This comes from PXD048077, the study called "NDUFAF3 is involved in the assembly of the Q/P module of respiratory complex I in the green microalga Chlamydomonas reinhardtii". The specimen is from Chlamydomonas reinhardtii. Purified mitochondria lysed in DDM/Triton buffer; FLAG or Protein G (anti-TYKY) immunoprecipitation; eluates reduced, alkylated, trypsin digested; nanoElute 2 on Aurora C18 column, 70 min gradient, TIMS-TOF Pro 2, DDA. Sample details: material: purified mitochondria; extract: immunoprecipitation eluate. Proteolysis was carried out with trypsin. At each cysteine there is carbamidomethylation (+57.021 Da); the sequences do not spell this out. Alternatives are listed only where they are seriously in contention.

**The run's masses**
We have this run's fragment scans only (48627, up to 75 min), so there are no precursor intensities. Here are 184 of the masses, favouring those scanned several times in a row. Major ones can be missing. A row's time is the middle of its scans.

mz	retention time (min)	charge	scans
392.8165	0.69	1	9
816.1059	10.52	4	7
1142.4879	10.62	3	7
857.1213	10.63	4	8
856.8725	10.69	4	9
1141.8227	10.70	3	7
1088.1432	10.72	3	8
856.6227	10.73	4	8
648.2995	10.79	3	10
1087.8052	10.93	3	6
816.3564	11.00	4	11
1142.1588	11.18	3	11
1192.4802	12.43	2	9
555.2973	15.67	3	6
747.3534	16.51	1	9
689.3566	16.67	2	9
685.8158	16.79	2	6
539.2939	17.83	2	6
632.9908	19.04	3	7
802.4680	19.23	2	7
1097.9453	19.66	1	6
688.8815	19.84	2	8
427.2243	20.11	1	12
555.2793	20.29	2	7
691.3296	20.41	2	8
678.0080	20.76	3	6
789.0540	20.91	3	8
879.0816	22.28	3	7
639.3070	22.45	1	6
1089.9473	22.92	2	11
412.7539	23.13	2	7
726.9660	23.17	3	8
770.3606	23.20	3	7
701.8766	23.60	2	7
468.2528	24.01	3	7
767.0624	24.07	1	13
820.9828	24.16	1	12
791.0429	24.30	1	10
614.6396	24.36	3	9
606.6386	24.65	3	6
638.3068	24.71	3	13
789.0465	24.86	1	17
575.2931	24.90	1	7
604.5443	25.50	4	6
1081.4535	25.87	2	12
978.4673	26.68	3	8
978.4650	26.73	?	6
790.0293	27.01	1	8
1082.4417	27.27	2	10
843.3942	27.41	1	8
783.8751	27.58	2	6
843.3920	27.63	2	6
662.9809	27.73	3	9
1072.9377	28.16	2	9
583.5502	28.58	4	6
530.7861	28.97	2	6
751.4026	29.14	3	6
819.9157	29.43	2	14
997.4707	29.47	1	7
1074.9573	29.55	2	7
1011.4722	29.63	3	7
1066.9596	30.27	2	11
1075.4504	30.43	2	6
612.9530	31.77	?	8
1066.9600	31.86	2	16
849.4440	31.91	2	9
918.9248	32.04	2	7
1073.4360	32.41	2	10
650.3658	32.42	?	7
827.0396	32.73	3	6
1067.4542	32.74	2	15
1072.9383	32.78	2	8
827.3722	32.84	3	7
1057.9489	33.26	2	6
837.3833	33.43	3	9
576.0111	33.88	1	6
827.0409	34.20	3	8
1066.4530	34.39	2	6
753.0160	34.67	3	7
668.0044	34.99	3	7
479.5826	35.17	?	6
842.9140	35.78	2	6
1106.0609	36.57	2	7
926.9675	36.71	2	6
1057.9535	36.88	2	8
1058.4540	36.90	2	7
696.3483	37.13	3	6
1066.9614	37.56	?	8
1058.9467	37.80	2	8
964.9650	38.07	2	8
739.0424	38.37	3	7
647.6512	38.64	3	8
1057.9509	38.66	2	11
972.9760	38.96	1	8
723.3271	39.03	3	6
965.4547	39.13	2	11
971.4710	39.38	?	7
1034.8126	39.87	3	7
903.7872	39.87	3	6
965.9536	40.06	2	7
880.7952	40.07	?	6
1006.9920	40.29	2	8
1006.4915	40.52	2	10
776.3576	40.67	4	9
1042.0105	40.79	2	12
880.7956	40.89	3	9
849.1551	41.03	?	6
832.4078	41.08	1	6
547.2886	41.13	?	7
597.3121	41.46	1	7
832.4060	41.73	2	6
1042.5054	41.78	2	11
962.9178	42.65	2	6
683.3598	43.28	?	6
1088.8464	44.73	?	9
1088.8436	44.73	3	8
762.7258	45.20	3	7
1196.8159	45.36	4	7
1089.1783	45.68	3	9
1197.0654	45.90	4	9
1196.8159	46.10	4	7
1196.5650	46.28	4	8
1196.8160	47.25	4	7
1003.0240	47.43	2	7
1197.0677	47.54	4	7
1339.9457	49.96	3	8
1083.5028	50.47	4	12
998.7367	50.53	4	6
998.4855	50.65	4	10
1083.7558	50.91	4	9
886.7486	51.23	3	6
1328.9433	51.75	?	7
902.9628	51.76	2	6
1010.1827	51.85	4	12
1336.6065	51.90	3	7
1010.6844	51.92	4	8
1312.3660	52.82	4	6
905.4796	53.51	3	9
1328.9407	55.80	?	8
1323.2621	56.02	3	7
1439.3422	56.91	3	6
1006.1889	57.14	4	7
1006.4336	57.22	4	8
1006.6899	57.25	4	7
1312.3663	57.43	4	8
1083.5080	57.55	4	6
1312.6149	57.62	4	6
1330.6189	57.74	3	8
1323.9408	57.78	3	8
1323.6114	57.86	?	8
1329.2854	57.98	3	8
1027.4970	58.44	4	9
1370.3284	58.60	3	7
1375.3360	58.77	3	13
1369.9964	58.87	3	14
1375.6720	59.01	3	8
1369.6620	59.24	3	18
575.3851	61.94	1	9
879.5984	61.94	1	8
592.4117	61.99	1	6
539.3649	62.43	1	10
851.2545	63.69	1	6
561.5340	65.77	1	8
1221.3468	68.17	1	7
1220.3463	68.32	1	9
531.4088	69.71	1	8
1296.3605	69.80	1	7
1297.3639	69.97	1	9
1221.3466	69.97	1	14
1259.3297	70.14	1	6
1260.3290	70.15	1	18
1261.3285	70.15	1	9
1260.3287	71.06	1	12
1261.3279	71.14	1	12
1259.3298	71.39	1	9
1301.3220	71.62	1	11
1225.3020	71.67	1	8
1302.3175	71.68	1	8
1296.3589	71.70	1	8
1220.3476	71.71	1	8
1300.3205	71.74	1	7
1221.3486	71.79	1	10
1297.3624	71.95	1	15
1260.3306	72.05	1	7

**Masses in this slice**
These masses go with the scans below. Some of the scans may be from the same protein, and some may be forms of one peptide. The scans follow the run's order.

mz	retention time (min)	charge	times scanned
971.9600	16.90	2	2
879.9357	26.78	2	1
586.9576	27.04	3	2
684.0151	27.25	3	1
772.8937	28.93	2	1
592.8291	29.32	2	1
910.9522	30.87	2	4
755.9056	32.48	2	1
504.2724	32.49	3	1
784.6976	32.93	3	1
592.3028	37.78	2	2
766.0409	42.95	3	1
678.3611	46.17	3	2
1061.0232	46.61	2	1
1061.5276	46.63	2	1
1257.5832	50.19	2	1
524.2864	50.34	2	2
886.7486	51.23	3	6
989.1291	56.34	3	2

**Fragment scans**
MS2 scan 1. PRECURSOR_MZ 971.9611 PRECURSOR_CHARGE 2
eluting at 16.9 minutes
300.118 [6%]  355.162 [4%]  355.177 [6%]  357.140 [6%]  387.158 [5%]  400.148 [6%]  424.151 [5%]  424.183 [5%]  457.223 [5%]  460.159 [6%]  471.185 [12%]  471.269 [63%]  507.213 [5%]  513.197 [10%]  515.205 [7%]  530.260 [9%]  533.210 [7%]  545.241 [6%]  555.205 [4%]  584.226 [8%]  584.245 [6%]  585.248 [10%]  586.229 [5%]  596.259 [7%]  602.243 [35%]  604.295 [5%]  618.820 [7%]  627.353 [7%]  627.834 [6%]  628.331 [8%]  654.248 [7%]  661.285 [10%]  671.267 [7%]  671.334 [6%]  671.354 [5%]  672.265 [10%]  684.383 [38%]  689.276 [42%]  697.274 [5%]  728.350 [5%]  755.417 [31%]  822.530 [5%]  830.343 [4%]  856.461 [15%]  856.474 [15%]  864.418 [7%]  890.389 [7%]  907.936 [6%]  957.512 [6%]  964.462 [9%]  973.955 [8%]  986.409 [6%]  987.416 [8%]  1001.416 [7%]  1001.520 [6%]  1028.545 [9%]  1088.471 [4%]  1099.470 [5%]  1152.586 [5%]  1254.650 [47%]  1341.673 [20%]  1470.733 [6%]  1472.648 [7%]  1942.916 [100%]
Ions assigned: 471.269 y5+; 627.353 y7+ +GV; 684.383 y8+ +G; 755.417 y9+ +A; 856.461 y10+ +T; 957.512 y11+ +T; 1028.545 y12+ +A; 1254.650 y14+ +PE; 627.834 y14++; 1341.673 y15+ +S; 671.334 y15++; 1470.733 y16+ +E; 864.418 y19++ +DAA; 907.936 y20++ +S; 602.243 b7+; 689.276 b8+ +S; 986.409 b11+ +PEA; 1472.648 b17+; 618.820 y14-H2O++; 584.226 b7-H2O+; 671.267 b8-H2O+; 661.285 a8+; 1942.916 parent+; 628.331 y14++ M+1
Possible sequences:
1. GASDAAESPEATTAGGVPAAGR - 0.99
From: Uncharacterized protein (CHLRE_05g239151v5, A0A2K3DT21)

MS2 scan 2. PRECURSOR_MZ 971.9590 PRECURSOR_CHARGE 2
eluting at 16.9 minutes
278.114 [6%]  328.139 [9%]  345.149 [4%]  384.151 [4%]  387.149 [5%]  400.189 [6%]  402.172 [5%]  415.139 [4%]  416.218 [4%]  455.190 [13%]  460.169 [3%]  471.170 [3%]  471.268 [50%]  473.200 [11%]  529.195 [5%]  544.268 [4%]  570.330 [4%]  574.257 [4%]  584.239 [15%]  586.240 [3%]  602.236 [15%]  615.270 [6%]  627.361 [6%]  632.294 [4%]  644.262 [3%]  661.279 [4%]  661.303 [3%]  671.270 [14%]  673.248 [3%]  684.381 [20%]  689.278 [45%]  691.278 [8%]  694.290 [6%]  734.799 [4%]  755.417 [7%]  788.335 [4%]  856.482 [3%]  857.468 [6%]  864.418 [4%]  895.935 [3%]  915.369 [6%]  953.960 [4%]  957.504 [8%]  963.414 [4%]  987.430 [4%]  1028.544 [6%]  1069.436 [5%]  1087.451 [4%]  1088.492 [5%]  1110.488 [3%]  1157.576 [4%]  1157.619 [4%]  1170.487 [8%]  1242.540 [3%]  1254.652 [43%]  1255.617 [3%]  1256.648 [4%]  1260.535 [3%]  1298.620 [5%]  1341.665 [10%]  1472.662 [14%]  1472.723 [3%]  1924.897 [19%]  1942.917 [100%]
Same precursor as scan 1 and at about the same time. Shared peaks include that scan's y7+, y8+, y9+, y11+, y12+, y14+, y15+ and y19++.
Ions assigned: 471.268 y5+; 570.330 y6+ +V; 627.361 y7+ +G; 684.381 y8+ +G; 755.417 y9+ +A; 957.504 y11+ +TT; 1028.544 y12+ +A; 1157.576 y13+ +E; 1254.652 y14+ +P; 1341.665 y15+ +S; 864.418 y19++; 473.200 b6+; 602.236 b7+ +E; 689.278 b8+ +S; 915.369 b10+ +PE; 1087.451 b12+ +AT; 1472.662 b17+; 384.151 b5-H2O+; 455.190 b6-H2O+; 584.239 b7-H2O+; 671.270 b8-H2O+; 1069.436 b12-H2O+; 1170.487 b13-H2O+; 661.279 a8+; 1942.917 parent+; 387.149 int(DAAE)
Possible sequences:
1. GASDAAESPEATTAGGVPAAGR - 0.99
From: Uncharacterized protein (CHLRE_05g239151v5, A0A2K3DT21)

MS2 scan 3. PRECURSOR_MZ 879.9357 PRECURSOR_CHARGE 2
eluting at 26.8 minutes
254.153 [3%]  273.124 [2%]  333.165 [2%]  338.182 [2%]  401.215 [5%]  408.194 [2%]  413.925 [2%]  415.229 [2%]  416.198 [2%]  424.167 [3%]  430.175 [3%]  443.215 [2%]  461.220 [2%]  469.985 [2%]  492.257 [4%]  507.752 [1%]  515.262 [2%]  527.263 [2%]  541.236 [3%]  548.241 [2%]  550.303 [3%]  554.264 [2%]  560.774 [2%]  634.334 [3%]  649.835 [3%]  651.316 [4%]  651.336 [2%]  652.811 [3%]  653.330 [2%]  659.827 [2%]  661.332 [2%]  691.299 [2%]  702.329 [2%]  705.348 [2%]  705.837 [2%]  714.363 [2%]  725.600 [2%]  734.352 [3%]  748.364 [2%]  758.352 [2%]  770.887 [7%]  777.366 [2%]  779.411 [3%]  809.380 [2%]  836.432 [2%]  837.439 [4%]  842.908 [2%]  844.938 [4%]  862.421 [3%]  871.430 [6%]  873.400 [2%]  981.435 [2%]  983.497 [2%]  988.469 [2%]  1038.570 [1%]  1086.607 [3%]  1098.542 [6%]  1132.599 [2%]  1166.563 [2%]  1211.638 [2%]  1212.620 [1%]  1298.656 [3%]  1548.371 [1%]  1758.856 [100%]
Ions assigned: 338.182 y2+ +YR; 651.316 y6+; 779.411 y7+ +K; 836.432 y8+ +G; 983.497 y9+ +F; 492.257 y9++; 1098.542 y10+ +D; 1211.638 y11+ +L; 1298.656 y12+ +S; 649.835 y12++; 770.887 y15++ +GGQ; 461.220 b5+; 548.241 b6+ +S; 661.332 b7+ +L; 705.348 y13-NH3++; 758.352 b8-H2O+; 702.329 b15-H2O++; 871.430 parent-NH3++; 1758.856 parent+
Possible sequences:
1. AFGGQSLDFGKGGQAYR - 0.99
From: Succinate dehydrogenase [ubiquinone] flavoprotein subunit, mitochondrial (CHLRE_14g619133v5, A8HP06)

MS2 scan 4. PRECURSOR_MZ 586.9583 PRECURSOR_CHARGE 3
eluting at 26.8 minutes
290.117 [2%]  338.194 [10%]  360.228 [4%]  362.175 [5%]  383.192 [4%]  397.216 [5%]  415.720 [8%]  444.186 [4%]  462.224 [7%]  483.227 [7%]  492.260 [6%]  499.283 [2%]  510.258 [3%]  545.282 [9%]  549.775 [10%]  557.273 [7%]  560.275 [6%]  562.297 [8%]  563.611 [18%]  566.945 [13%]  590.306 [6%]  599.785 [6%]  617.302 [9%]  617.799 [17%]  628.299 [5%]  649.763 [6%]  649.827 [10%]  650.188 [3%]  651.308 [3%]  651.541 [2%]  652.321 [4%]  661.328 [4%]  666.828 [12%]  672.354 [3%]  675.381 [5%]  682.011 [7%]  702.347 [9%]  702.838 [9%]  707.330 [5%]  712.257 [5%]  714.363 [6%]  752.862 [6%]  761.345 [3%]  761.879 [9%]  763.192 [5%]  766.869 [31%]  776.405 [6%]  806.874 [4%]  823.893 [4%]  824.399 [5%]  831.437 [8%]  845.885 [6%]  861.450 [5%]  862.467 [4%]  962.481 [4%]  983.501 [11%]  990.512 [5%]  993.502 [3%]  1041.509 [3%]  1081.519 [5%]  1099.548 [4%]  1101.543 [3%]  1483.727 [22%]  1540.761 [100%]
The same neutral mass as scan 3, in a different charge state and at about the same time. Recurring here: that scan's b7+, y6+, y9+, y9++ and y12++.
Ions assigned: 651.308 y6+; 983.501 y9+ +FGK; 492.260 y9++; 549.775 y10++ +D; 649.827 y12++ +SL; 1483.727 y14+ +GQ; 1540.761 y15+ +G; 661.328 b7+; 1081.519 y10-NH3+; 761.879 y15-H2O++; 444.186 b5-NH3+; 666.828 b14-H2O++; 702.347 b15-H2O++; 702.838 b15-NH3++
Possible sequences:
1. AFGGQSLDFGKGGQAYR - 0.90
From: Succinate dehydrogenase [ubiquinone] flavoprotein subunit, mitochondrial (CHLRE_14g619133v5, A8HP06)

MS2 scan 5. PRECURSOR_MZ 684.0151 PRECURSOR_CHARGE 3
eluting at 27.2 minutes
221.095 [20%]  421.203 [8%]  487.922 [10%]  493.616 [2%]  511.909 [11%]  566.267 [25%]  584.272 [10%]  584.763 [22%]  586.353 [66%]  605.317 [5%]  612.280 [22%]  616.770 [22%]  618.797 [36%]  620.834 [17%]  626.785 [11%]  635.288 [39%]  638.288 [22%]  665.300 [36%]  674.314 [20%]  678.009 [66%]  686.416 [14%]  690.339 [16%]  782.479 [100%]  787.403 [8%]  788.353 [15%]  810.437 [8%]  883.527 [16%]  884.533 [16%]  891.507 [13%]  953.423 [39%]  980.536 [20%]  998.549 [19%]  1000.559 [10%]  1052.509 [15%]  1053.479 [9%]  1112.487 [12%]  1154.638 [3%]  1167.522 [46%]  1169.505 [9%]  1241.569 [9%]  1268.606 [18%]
Ions assigned: 586.353 y6+; 782.479 y8+ +PV; 883.527 y9+ +T; 998.549 y10+ +D; 1154.638 y12+ +GV; 953.423 b9+; 1052.509 b10+ +V; 1167.522 b11+ +D; 584.272 b11++; 980.536 y10-H2O+; 674.314 b13-H2O++; 678.009 parent-H2O+++; 884.533 y9+ M+1
Possible sequences:
1. TKSSEAEYGVDTPVPASALK - 0.90
From: Mitochondrial NADH:ubiquinone oxidoreductase 23 kDa subunit (CHLRE_14g617826v5, Q6QAY4)

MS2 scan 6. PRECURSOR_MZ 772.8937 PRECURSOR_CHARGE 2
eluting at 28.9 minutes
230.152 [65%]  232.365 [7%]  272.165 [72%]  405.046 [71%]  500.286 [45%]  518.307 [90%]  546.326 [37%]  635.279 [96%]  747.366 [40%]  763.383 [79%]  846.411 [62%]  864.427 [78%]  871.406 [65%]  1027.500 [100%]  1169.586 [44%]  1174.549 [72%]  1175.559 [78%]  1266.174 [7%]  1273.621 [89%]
Ions assigned: 635.279 y5+; 763.383 y6+ +K; 864.427 y7+ +T; 1027.500 y8+ +Y; 1174.549 y9+ +F; 1273.621 y10+ +V; 272.165 b3+ +SAL; 518.307 b5+ +VF; 846.411 y7-H2O+; 500.286 b5-H2O+; 230.152 int(TK); 1175.559 y9+ M+1
Possible sequences:
1. SALVFYTKEEAMR - 0.99
From: NADH dehydrogenase [ubiquinone] iron-sulfur protein 4, mitochondrial (Q6UP29)

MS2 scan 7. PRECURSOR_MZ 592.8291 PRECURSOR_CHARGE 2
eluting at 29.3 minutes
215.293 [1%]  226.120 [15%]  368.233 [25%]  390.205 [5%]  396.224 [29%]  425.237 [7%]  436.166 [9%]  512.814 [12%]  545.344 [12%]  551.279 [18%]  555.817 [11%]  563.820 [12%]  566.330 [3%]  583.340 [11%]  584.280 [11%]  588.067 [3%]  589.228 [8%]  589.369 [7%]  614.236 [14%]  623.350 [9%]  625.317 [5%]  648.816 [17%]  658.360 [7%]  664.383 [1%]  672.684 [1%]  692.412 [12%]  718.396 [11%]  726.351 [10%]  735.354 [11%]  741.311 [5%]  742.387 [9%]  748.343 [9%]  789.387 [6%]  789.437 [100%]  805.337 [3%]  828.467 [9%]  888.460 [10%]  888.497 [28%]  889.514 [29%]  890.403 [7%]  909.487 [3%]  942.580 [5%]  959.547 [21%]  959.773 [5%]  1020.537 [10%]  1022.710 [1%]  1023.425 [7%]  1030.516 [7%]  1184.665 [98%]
Ions assigned: 718.396 y6+; 789.437 y7+ +A; 888.497 y8+ +V; 959.547 y9+ +A; 226.120 b3+ +GPA; 396.224 b5+ +AV; 1020.537 b11-H2O+
Possible sequences:
1. GPAAVAEELTVK - 0.90
From: CYTH domain-containing protein (CHLRE_13g590300v5, A0A2K3D121)

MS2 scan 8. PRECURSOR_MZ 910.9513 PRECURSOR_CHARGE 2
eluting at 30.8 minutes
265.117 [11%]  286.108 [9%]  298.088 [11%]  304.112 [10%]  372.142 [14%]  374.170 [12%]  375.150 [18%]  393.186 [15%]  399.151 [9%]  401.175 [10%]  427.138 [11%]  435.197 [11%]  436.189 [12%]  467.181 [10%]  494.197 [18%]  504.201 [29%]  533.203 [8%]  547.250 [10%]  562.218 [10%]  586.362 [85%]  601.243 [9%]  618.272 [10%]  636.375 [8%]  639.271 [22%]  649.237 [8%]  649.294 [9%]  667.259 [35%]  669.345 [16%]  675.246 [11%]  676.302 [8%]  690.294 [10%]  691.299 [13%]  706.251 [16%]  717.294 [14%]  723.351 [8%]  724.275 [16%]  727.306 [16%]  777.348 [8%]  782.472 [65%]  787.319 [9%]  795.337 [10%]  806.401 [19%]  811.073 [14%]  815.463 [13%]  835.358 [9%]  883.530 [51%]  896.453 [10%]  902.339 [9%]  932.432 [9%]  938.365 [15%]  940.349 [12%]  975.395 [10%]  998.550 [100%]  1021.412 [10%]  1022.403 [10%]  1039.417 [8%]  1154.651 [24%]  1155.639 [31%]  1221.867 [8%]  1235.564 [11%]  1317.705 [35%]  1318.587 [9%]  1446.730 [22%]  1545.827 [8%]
Against scan 5, the neutral mass is about 229.14 Da lighter. The peaks in common include scan 5's y6+, y8+, y9+, y10+ and y12+. Shifted by that mass: that scan's b9+ to 724.275 (b7+ here), b11+ to 938.365 (b9+ here).
Ions assigned: 586.362 y6+; 782.472 y8+ +PV; 883.530 y9+ +T; 998.550 y10+ +D; 1154.651 y12+ +GV; 1317.705 y13+ +Y; 1446.730 y14+ +E; 304.112 b3+ +SSE; 375.150 b4+ +A; 504.201 b5+ +E; 667.259 b6+ +Y; 724.275 b7+ +G; 938.365 b9+ +VD; 1039.417 b10+ +T; 1235.564 b12+ +PV; 286.108 b3-H2O+; 649.237 b6-H2O+; 1021.412 b10-H2O+
Possible sequences:
1. SSEAEYGVDTPVPASALK - 0.99
From: Mitochondrial NADH:ubiquinone oxidoreductase 23 kDa subunit (CHLRE_14g617826v5, Q6QAY4)

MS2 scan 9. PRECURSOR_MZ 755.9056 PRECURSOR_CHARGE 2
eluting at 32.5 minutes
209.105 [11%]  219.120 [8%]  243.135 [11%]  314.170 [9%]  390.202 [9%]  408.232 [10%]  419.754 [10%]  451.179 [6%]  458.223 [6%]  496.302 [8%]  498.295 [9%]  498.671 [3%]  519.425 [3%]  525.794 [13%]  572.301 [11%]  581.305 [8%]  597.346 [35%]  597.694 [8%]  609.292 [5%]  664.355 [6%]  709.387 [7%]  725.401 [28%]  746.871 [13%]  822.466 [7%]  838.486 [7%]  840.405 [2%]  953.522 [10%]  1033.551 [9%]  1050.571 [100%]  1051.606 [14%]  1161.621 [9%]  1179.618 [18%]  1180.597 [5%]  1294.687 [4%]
Ions assigned: 496.302 y4+; 597.346 y5+ +T; 725.401 y6+ +Q; 838.486 y7+ +L; 419.754 y7++; 953.522 y8+ +D; 1050.571 y9+ +P; 525.794 y9++; 1179.618 y10+ +E; 408.232 y3-NH3+; 1033.551 y9-NH3+; 1161.621 y10-H2O+; 581.305 y10-H2O++; 209.105 int(AH); 243.135 int(IE); 390.202 int(FIE)
Possible sequences:
1. AFIEPDLQTAHLR - 0.99
From: CYTH domain-containing protein (CHLRE_13g590300v5, A0A2K3D121)

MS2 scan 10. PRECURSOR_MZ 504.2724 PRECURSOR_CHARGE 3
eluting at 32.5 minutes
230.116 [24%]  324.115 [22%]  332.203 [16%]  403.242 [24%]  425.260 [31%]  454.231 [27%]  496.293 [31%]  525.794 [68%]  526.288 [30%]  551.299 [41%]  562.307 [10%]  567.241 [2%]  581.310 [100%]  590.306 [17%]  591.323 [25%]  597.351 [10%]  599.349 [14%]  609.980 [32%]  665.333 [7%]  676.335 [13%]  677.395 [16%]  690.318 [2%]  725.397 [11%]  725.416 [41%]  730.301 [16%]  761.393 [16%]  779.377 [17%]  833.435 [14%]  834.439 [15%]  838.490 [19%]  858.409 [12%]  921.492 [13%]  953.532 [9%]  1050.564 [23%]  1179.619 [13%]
Same neutral mass as scan 9, at another charge and at about the same time. Shared peaks include scan 9's y4+, y5+, y6+, y7+, y8+, y9+, y9++ and y10+.
Ions assigned: 425.260 y3+ +HLR; 496.293 y4+ +A; 597.351 y5+ +T; 725.397 y6+ +Q; 838.490 y7+ +L; 953.532 y8+ +D; 1050.564 y9+ +P; 525.794 y9++; 1179.619 y10+ +E; 590.306 y10++; 332.203 b3+ +AFI; 581.310 y10-H2O++; 230.116 int(QT); 454.231 int(PDLQ)
Possible sequences:
1. AFIEPDLQTAHLR - 0.99
From: CYTH domain-containing protein (CHLRE_13g590300v5, A0A2K3D121)

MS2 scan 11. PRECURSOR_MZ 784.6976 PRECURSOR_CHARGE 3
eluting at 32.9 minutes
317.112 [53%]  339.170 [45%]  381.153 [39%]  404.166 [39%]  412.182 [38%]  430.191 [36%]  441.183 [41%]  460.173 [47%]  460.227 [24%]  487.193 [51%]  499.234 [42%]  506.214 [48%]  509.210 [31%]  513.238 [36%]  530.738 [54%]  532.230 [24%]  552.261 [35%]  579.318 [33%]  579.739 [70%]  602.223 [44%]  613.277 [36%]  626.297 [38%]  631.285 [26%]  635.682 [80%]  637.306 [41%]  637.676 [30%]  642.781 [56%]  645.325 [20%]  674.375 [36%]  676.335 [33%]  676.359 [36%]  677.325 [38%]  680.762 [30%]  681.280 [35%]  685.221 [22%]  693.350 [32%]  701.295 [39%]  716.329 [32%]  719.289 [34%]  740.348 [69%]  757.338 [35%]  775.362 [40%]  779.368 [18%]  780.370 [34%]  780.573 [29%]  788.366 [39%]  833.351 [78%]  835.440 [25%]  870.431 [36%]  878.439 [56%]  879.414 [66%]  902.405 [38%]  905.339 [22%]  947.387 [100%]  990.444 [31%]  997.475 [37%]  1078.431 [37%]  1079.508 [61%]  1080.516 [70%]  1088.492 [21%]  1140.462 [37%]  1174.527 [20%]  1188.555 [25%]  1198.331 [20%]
Ions assigned: 579.318 y5+; 693.350 y6+ +N; 879.414 y8+ +GE; 1079.508 y10+ +AE; 404.166 b4+; 631.285 b6+ +QV; 833.351 b8+ +SD; 947.387 b9+ +N; 1174.527 b11+ +LN; 676.335 y6-NH3+; 990.444 y9-H2O+; 613.277 b6-H2O+; 701.295 b7-NH3+; 317.112 int(SDN); 430.191 int(QVSD); 1080.516 y10+ M+1
Possible sequences:
1. NASMQVSDNLNVAEGENSTMLK - 0.90
From: Small ribosomal subunit protein uS3c (rps3, Q08365)

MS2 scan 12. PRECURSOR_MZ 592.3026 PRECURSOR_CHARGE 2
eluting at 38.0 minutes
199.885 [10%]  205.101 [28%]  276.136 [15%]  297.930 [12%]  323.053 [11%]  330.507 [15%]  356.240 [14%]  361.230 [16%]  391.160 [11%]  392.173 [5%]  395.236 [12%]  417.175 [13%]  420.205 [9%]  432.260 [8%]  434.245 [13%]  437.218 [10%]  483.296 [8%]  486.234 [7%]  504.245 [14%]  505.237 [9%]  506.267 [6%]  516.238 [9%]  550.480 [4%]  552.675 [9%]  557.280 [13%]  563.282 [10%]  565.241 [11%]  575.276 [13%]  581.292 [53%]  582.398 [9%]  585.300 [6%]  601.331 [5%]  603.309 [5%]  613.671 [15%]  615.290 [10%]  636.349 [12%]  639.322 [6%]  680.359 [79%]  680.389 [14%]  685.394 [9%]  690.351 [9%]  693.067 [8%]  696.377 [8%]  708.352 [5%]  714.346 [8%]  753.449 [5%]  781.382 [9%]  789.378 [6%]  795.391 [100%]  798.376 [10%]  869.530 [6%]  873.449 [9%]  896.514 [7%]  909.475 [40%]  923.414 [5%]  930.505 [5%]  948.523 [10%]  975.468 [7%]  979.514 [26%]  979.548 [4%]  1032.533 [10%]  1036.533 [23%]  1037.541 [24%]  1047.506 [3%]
Ions assigned: 395.236 y3+ +FTK; 581.292 y5+ +GE; 680.359 y6+ +V; 795.391 y7+ +D; 979.514 y9+ +AL; 1036.533 y10+ +G; 205.101 b2+ +FG; 276.136 b3+ +A; 504.245 b5+ +LD; 603.309 b6+ +V; 789.378 b8+ +GE; 506.267 y4-H2O+; 563.282 y5-H2O+; 486.234 b5-H2O+; 585.300 b6-H2O+; 1037.541 y10+ M+1
Possible sequences:
1. FGALDVGEFTK - 0.99
From: Thioredoxin domain-containing protein (CHLRE_10g426400v5, A0A2K3D9J2)

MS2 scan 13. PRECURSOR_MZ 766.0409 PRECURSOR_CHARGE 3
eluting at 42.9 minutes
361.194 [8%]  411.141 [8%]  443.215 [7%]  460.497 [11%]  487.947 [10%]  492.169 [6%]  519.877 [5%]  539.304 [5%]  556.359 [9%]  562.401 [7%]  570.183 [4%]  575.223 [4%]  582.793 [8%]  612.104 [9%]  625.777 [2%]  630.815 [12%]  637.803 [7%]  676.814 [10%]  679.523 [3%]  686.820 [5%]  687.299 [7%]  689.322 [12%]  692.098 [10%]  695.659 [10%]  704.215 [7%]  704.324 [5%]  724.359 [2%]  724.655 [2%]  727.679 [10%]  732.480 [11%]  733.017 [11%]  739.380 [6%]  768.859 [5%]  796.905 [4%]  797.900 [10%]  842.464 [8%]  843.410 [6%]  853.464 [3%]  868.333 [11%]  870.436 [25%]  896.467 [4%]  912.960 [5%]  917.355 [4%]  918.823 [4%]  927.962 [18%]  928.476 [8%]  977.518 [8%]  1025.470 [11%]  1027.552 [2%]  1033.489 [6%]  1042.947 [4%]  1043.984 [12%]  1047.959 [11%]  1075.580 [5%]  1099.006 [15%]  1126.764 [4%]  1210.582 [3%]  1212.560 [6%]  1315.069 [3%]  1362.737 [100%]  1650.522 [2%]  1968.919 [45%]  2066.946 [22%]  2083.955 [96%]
Ions assigned: 1362.737 y11+; 739.380 y12++ +D; 796.905 y13++ +D; 870.436 y14++ +F; 1968.919 y16+ +DN; 2083.955 y17+ +D; 1099.006 y18++ +I; 733.017 y18+++; 443.215 b4+; 704.324 b6+ +NF; 2066.946 y17-NH3+; 1033.489 y17-H2O++; 687.299 b6-NH3+; 917.355 b8-NH3+; 492.169 int(DDNF)
Possible sequences:
1. VIDDNFDDPRLTDYDTLLR - 0.90
From: CYTH domain-containing protein (CHLRE_13g590300v5, A0A2K3D121)

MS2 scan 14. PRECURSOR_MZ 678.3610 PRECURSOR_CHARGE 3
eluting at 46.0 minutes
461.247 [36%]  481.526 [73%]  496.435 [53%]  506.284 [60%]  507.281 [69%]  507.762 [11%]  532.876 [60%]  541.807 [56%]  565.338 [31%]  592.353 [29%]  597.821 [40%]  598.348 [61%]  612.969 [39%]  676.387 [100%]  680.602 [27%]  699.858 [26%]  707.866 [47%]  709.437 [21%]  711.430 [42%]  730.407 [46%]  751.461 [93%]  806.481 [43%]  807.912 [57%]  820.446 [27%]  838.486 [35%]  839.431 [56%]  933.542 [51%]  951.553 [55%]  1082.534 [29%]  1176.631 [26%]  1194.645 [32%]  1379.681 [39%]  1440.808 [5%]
Ions assigned: 676.387 y6+; 839.431 y7+ +Y; 1082.534 y9+ +EN; 709.437 b7+; 951.553 b9+ +EL; 1194.645 b11+ +EN; 597.821 b11++; 707.866 b13++ +YG; 820.446 b8-H2O+; 933.542 b9-H2O+; 1176.631 b11-H2O+
Possible sequences:
1. EAPKAVIELENYGLPFSR - 0.90
From: Succinate dehydrogenase [ubiquinone] flavoprotein subunit, mitochondrial (CHLRE_14g619133v5, A8HP06)

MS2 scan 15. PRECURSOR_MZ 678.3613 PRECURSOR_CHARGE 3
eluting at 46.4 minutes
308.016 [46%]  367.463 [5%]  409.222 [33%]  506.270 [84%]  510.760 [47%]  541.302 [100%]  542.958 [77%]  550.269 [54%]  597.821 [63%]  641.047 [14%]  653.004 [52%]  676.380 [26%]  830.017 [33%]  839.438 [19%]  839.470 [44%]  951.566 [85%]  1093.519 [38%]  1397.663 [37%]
The same precursor as scan 14 and at about the same time. Recurring here: scan 14's b9+, b11++, y6+ and y7+.
Ions assigned: 409.222 y3+ +FSR; 506.270 y4+ +P; 676.380 y6+ +GL; 839.438 y7+ +Y; 951.566 b9+; 597.821 b11++ +EN
Possible sequences:
1. EAPKAVIELENYGLPFSR - 0.90
From: Succinate dehydrogenase [ubiquinone] flavoprotein subunit, mitochondrial (CHLRE_14g619133v5, A8HP06)

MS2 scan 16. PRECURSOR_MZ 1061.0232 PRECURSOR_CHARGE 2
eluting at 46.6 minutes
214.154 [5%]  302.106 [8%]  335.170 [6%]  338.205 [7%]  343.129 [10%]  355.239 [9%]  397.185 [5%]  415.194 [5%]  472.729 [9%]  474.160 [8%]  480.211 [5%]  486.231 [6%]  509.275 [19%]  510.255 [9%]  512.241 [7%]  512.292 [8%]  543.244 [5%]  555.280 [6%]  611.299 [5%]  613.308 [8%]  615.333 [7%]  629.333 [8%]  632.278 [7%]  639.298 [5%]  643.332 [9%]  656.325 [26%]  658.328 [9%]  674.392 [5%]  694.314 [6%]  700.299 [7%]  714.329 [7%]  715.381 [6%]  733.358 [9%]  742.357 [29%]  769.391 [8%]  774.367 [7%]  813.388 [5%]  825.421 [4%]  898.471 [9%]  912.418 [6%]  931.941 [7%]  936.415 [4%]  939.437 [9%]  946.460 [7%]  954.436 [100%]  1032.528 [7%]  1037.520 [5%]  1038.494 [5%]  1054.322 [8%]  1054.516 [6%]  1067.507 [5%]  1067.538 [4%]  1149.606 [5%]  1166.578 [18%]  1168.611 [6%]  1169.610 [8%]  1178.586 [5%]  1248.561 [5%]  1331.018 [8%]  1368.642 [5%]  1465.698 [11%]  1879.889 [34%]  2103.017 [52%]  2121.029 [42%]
Ions assigned: 613.308 y4+; 742.357 y5+ +E; 954.436 y7+ +PD; 1067.507 y8+ +L; 1166.578 y9+ +V; 1368.642 y11+ +AM; 1465.698 y12+ +P; 733.358 y12++; 1879.889 y16+; 355.239 b3+ +QIL; 656.325 b6+ +GDE; 1054.516 b10+; 936.415 y7-H2O+; 931.941 y16-NH3++; 338.205 b3-NH3+; 509.275 b5-H2O+; 510.255 b5-NH3+; 639.298 b6-NH3+; 1149.606 b11-H2O+; 214.154 a2+; 2121.029 parent+; 512.292 int(PAMVL)
Possible sequences:
1. QILGDEPAMVLPDERQFY - 0.99
From: Mitochondrial NADH:ubiquinone oxidoreductase 13 kDa subunit (CHLRE_03g204650v5, Q6QIV9)

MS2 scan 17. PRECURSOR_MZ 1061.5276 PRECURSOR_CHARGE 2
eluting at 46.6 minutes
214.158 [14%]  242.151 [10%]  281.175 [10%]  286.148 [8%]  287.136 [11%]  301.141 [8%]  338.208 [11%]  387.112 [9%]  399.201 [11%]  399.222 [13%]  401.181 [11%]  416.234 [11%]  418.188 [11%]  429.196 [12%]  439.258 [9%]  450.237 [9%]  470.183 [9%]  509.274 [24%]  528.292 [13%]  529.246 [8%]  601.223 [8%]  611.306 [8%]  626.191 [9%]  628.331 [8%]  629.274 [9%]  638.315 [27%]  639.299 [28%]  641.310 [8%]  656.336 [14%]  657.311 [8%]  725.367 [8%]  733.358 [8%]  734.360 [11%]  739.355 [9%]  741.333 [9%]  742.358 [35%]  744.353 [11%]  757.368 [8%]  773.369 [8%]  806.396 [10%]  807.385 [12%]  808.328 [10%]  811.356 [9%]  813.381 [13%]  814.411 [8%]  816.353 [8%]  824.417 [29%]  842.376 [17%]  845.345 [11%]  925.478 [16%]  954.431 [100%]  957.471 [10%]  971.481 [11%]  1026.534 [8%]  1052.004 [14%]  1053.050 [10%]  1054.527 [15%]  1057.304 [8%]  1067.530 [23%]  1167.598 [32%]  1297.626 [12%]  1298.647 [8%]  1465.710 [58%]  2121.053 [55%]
Ions assigned: 742.358 y5+; 954.431 y7+ +PD; 1067.530 y8+ +L; 1297.626 y10+ +MV; 1465.710 y12+ +PA; 733.358 y12++; 242.151 b2+ +QI; 656.336 b6+; 824.417 b8+ +PA; 1054.527 b10+ +MV; 1167.598 b11+ +L; 338.208 b3-NH3+; 509.274 b5-H2O+; 638.315 b6-H2O+; 639.299 b6-NH3+; 806.396 b8-H2O+; 807.385 b8-NH3+; 214.158 a2+; 628.331 a6+; 1026.534 a10+; 1052.004 parent-H2O++; 399.222 int(ILGD); 401.181 int(DER)
Possible sequences:
1. QILGDEPAMVLPDERQFY via the M+1 peak - 0.90
From: Mitochondrial NADH:ubiquinone oxidoreductase 13 kDa subunit (CHLRE_03g204650v5, Q6QIV9)

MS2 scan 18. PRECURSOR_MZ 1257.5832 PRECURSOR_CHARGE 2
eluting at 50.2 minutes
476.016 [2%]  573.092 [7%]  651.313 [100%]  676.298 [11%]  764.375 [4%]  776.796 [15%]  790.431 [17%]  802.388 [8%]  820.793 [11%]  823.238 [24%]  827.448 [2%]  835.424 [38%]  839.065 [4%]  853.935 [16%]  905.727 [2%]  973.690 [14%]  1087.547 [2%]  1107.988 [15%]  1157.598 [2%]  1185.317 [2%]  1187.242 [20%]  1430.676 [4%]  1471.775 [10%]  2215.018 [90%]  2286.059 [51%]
Ions assigned: 651.313 y5+; 835.424 y7+ +AL; 1430.676 y12+; 2215.018 y19+; 2286.059 y20+ +A
Possible sequences:
1. DIAPGEELCVSYMDVALPYESR - 0.60
From: SET domain-containing protein (CHLRE_02g116850v5, A0A2K3E3C5), if the peptide is right

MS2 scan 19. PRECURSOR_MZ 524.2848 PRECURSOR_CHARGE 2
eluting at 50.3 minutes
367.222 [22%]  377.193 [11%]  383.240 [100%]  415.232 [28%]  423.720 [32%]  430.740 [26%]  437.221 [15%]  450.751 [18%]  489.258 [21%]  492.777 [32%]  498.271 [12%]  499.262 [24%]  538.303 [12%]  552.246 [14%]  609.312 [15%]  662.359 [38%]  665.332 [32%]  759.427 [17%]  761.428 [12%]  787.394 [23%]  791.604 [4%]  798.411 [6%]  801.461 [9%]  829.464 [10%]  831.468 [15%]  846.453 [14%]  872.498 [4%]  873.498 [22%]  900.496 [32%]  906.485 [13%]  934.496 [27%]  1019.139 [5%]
Ions assigned: nothing assigned
Possible sequences: none found

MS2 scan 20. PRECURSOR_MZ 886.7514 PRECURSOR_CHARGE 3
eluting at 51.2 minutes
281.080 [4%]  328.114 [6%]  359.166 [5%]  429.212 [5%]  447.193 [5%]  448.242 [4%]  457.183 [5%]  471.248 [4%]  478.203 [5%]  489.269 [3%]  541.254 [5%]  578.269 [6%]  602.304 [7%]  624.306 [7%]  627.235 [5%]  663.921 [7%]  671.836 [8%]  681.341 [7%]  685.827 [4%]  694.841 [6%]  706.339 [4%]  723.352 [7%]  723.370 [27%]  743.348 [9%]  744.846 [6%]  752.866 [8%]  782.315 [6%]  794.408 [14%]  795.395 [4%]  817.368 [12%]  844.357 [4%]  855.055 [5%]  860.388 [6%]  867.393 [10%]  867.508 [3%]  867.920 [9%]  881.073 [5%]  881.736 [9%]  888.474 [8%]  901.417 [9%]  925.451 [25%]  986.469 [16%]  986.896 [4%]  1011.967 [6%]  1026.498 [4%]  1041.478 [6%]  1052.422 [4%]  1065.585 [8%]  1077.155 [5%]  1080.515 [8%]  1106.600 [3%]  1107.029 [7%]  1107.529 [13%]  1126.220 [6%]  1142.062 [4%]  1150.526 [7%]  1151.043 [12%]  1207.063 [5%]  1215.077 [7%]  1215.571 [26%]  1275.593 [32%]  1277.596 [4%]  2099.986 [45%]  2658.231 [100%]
Ions assigned: 489.269 y4+; 723.370 y6+ +SF; 794.408 y7+ +A; 925.451 y8+ +M; 1026.498 y9+ +T; 578.269 y10++ +E; 2099.986 y18+; 1107.029 y19++ +L; 1150.526 y20++ +S; 1215.077 y21++ +E; 817.368 b7+; 1275.593 b11+; 694.841 b12++ +I; 867.393 b15++ +DET; 1011.967 b18++ +MAS; 706.339 y6-NH3+; 1041.478 y18-H2O++; 541.254 b5-H2O+; 685.827 b12-H2O++; 743.348 b13-H2O++; 881.073 parent-NH3+++; 2658.231 parent+; 471.248 int(LIDE); 1107.529 y19++ M+1
Possible sequences:
1. TQESLEEGCKLIDETMASFQDVK - 0.99
From: Succinate dehydrogenase [ubiquinone] flavoprotein subunit, mitochondrial (CHLRE_14g619133v5, A8HP06)

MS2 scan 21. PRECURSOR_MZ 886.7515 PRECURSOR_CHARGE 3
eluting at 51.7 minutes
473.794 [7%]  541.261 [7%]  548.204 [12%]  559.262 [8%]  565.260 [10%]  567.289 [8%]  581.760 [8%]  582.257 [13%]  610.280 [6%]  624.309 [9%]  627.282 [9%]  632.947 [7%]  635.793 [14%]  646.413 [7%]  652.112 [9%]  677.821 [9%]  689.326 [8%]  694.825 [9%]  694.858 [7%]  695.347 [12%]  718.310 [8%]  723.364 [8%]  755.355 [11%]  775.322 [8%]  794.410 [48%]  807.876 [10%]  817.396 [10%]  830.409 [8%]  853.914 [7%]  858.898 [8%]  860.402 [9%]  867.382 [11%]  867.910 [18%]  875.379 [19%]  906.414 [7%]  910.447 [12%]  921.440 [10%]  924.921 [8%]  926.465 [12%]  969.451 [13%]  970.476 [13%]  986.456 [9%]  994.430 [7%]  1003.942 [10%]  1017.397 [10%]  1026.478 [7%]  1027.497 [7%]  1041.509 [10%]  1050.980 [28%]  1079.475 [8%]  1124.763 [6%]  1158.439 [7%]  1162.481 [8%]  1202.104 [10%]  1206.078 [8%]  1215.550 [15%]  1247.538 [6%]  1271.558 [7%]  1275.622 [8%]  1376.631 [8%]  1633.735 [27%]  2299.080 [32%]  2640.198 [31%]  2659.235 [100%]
The same precursor as scan 20 and at about the same time. Recurring here: scan 20's b15++, y6+, y7+ and y9+.
Ions assigned: 723.364 y6+; 794.410 y7+ +A; 1026.478 y9+ +TM; 635.793 y11++ +DE; 921.440 y16++; 559.262 b5+; 581.760 b10++; 867.382 b15++; 627.282 y11-NH3++; 1206.078 y21-H2O++; 541.261 b5-H2O+; 1017.397 b9-NH3+; 807.876 b14-H2O++; 858.898 b15-NH3++; 1247.538 b22-H2O++
Possible sequences:
1. TQESLEEGCKLIDETMASFQDVK - 0.90
From: Succinate dehydrogenase [ubiquinone] flavoprotein subunit, mitochondrial (CHLRE_14g619133v5, A8HP06)

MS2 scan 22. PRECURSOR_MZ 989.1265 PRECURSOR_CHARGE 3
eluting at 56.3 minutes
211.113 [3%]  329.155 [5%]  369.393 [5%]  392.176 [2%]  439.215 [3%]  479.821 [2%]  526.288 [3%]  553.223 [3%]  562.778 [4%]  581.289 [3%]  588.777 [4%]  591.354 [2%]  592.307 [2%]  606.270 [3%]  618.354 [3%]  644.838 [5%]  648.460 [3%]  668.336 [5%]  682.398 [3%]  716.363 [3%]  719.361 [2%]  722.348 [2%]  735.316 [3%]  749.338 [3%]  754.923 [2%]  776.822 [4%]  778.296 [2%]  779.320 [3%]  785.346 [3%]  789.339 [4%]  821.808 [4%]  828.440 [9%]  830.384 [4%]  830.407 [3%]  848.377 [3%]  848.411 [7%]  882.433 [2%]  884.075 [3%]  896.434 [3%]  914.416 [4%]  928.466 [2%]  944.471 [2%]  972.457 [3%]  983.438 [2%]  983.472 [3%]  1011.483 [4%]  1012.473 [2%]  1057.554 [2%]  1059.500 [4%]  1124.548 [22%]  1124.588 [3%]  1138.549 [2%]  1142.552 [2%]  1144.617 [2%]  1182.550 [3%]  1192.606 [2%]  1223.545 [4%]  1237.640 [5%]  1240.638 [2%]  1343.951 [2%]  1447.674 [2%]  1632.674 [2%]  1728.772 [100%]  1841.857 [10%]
Ions assigned: 588.777 y9++; 1728.772 y14+; 1841.857 y15+ +L; 1059.500 y17++ +YL; 735.316 b6+; 848.411 b7+ +I; 1011.483 b8+ +Y; 1124.548 b9+ +L; 1237.640 b10+ +L; 439.215 b4-H2O+; 830.384 b7-H2O+; 983.472 parent-NH3+++
Possible sequences:
1. EVDIYDIYLLPPNEDPETCQSWLR - 0.90
From: CYTH domain-containing protein (CHLRE_13g590300v5, A0A2K3D121)

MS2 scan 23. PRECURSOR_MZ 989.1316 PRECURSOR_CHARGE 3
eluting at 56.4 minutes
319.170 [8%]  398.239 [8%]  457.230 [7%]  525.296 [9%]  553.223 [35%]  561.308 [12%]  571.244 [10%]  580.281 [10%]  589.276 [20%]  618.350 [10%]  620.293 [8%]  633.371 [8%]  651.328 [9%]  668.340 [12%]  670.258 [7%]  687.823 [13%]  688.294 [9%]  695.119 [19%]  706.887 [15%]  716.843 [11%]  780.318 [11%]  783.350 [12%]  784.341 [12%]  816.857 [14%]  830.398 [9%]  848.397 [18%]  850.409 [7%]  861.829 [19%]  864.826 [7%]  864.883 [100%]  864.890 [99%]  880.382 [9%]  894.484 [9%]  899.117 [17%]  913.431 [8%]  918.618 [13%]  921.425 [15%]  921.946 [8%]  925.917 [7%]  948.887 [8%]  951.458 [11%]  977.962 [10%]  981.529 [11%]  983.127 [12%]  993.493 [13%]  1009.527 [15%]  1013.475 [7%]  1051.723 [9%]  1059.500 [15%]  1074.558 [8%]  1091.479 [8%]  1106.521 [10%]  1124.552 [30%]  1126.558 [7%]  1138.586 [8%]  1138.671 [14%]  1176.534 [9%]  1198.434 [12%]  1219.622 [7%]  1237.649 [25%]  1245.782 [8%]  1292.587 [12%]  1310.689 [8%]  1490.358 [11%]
Same precursor as scan 22 and at about the same time. Recurring here: scan 22's b7+, b9+, b10+ and y17++.
Ions assigned: 561.308 y4+; 1176.534 y9+; 864.883 y14++; 921.425 y15++ +L; 977.962 y16++ +L; 1059.500 y17++ +Y; 457.230 b4+; 620.293 b5+ +Y; 848.397 b7+ +DI; 1124.552 b9+ +YL; 1237.649 b10+ +L; 830.398 b7-H2O+; 1106.521 b9-H2O+; 1219.622 b10-H2O+; 983.127 parent-H2O+++; 553.223 int(PPNED)
Possible sequences:
1. EVDIYDIYLLPPNEDPETCQSWLR - 0.90
From: CYTH domain-containing protein (CHLRE_13g590300v5, A0A2K3D121)

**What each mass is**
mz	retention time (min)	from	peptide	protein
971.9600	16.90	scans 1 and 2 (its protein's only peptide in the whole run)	GASDAAESPEATTAGGVPAAGR	Uncharacterized protein (A0A2K3DT21) (rests on one peptide)
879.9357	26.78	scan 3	AFGGQSLDFGKGGQAYR	Succinate dehydrogenase [ubiquinone] flavoprotein subunit, mitochondrial (A8HP06)
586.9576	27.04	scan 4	AFGGQSLDFGKGGQAYR	Succinate dehydrogenase [ubiquinone] flavoprotein subunit, mitochondrial (A8HP06)
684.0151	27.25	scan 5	TKSSEAEYGVDTPVPASALK	Mitochondrial NADH:ubiquinone oxidoreductase 23 kDa subunit (Q6QAY4)
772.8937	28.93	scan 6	SALVFYTKEEAMR	NADH dehydrogenase [ubiquinone] iron-sulfur protein 4, mitochondrial (Q6UP29)
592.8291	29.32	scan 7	GPAAVAEELTVK	CYTH domain-containing protein (A0A2K3D121)
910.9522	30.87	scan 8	SSEAEYGVDTPVPASALK	Mitochondrial NADH:ubiquinone oxidoreductase 23 kDa subunit (Q6QAY4)
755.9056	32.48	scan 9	AFIEPDLQTAHLR	CYTH domain-containing protein (A0A2K3D121)
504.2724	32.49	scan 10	AFIEPDLQTAHLR	CYTH domain-containing protein (A0A2K3D121)
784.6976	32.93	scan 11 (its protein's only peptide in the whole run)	NASMQVSDNLNVAEGENSTMLK	rps3 (rests on one peptide)
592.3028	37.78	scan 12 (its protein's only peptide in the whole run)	FGALDVGEFTK	Thioredoxin domain-containing protein (A0A2K3D9J2) (rests on one peptide)
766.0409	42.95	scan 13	VIDDNFDDPRLTDYDTLLR	CYTH domain-containing protein (A0A2K3D121)
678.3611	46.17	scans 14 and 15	EAPKAVIELENYGLPFSR	Succinate dehydrogenase [ubiquinone] flavoprotein subunit, mitochondrial (A8HP06)
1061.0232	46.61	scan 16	QILGDEPAMVLPDERQFY	Mitochondrial NADH:ubiquinone oxidoreductase 13 kDa subunit (Q6QIV9)
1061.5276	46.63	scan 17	QILGDEPAMVLPDERQFY via the M+1 peak	Mitochondrial NADH:ubiquinone oxidoreductase 13 kDa subunit (Q6QIV9)
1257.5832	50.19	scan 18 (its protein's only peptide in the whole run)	DIAPGEELCVSYMDVALPYESR (uncertain)	SET domain-containing protein (A0A2K3E3C5), if the peptide is right (rests on one peptide)
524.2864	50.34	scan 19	unlabelled	-
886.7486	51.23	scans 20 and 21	TQESLEEGCKLIDETMASFQDVK	Succinate dehydrogenase [ubiquinone] flavoprotein subunit, mitochondrial (A8HP06)
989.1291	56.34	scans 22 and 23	EVDIYDIYLLPPNEDPETCQSWLR	CYTH domain-containing protein (A0A2K3D121)

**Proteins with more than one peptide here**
- Scans 3, 4, 14, 15, 20 and 21: 3 peptides of Succinate dehydrogenase [ubiquinone] flavoprotein subunit, mitochondrial (CHLRE_14g619133v5, A8HP06). These scans cover residues 132-149, 159-175 and 517-539 of its 635 residues.
- Scans 5 and 8: 2 peptides of Mitochondrial NADH:ubiquinone oxidoreductase 23 kDa subunit (CHLRE_14g617826v5, Q6QAY4). These scans cover residues 22-41 of its 219 residues.
- Scans 7, 9, 10, 13, 22 and 23: 4 peptides of CYTH domain-containing protein (CHLRE_13g590300v5, A0A2K3D121). These scans cover residues 115-133, 232-244, 288-311 and 396-407 of its 553 residues.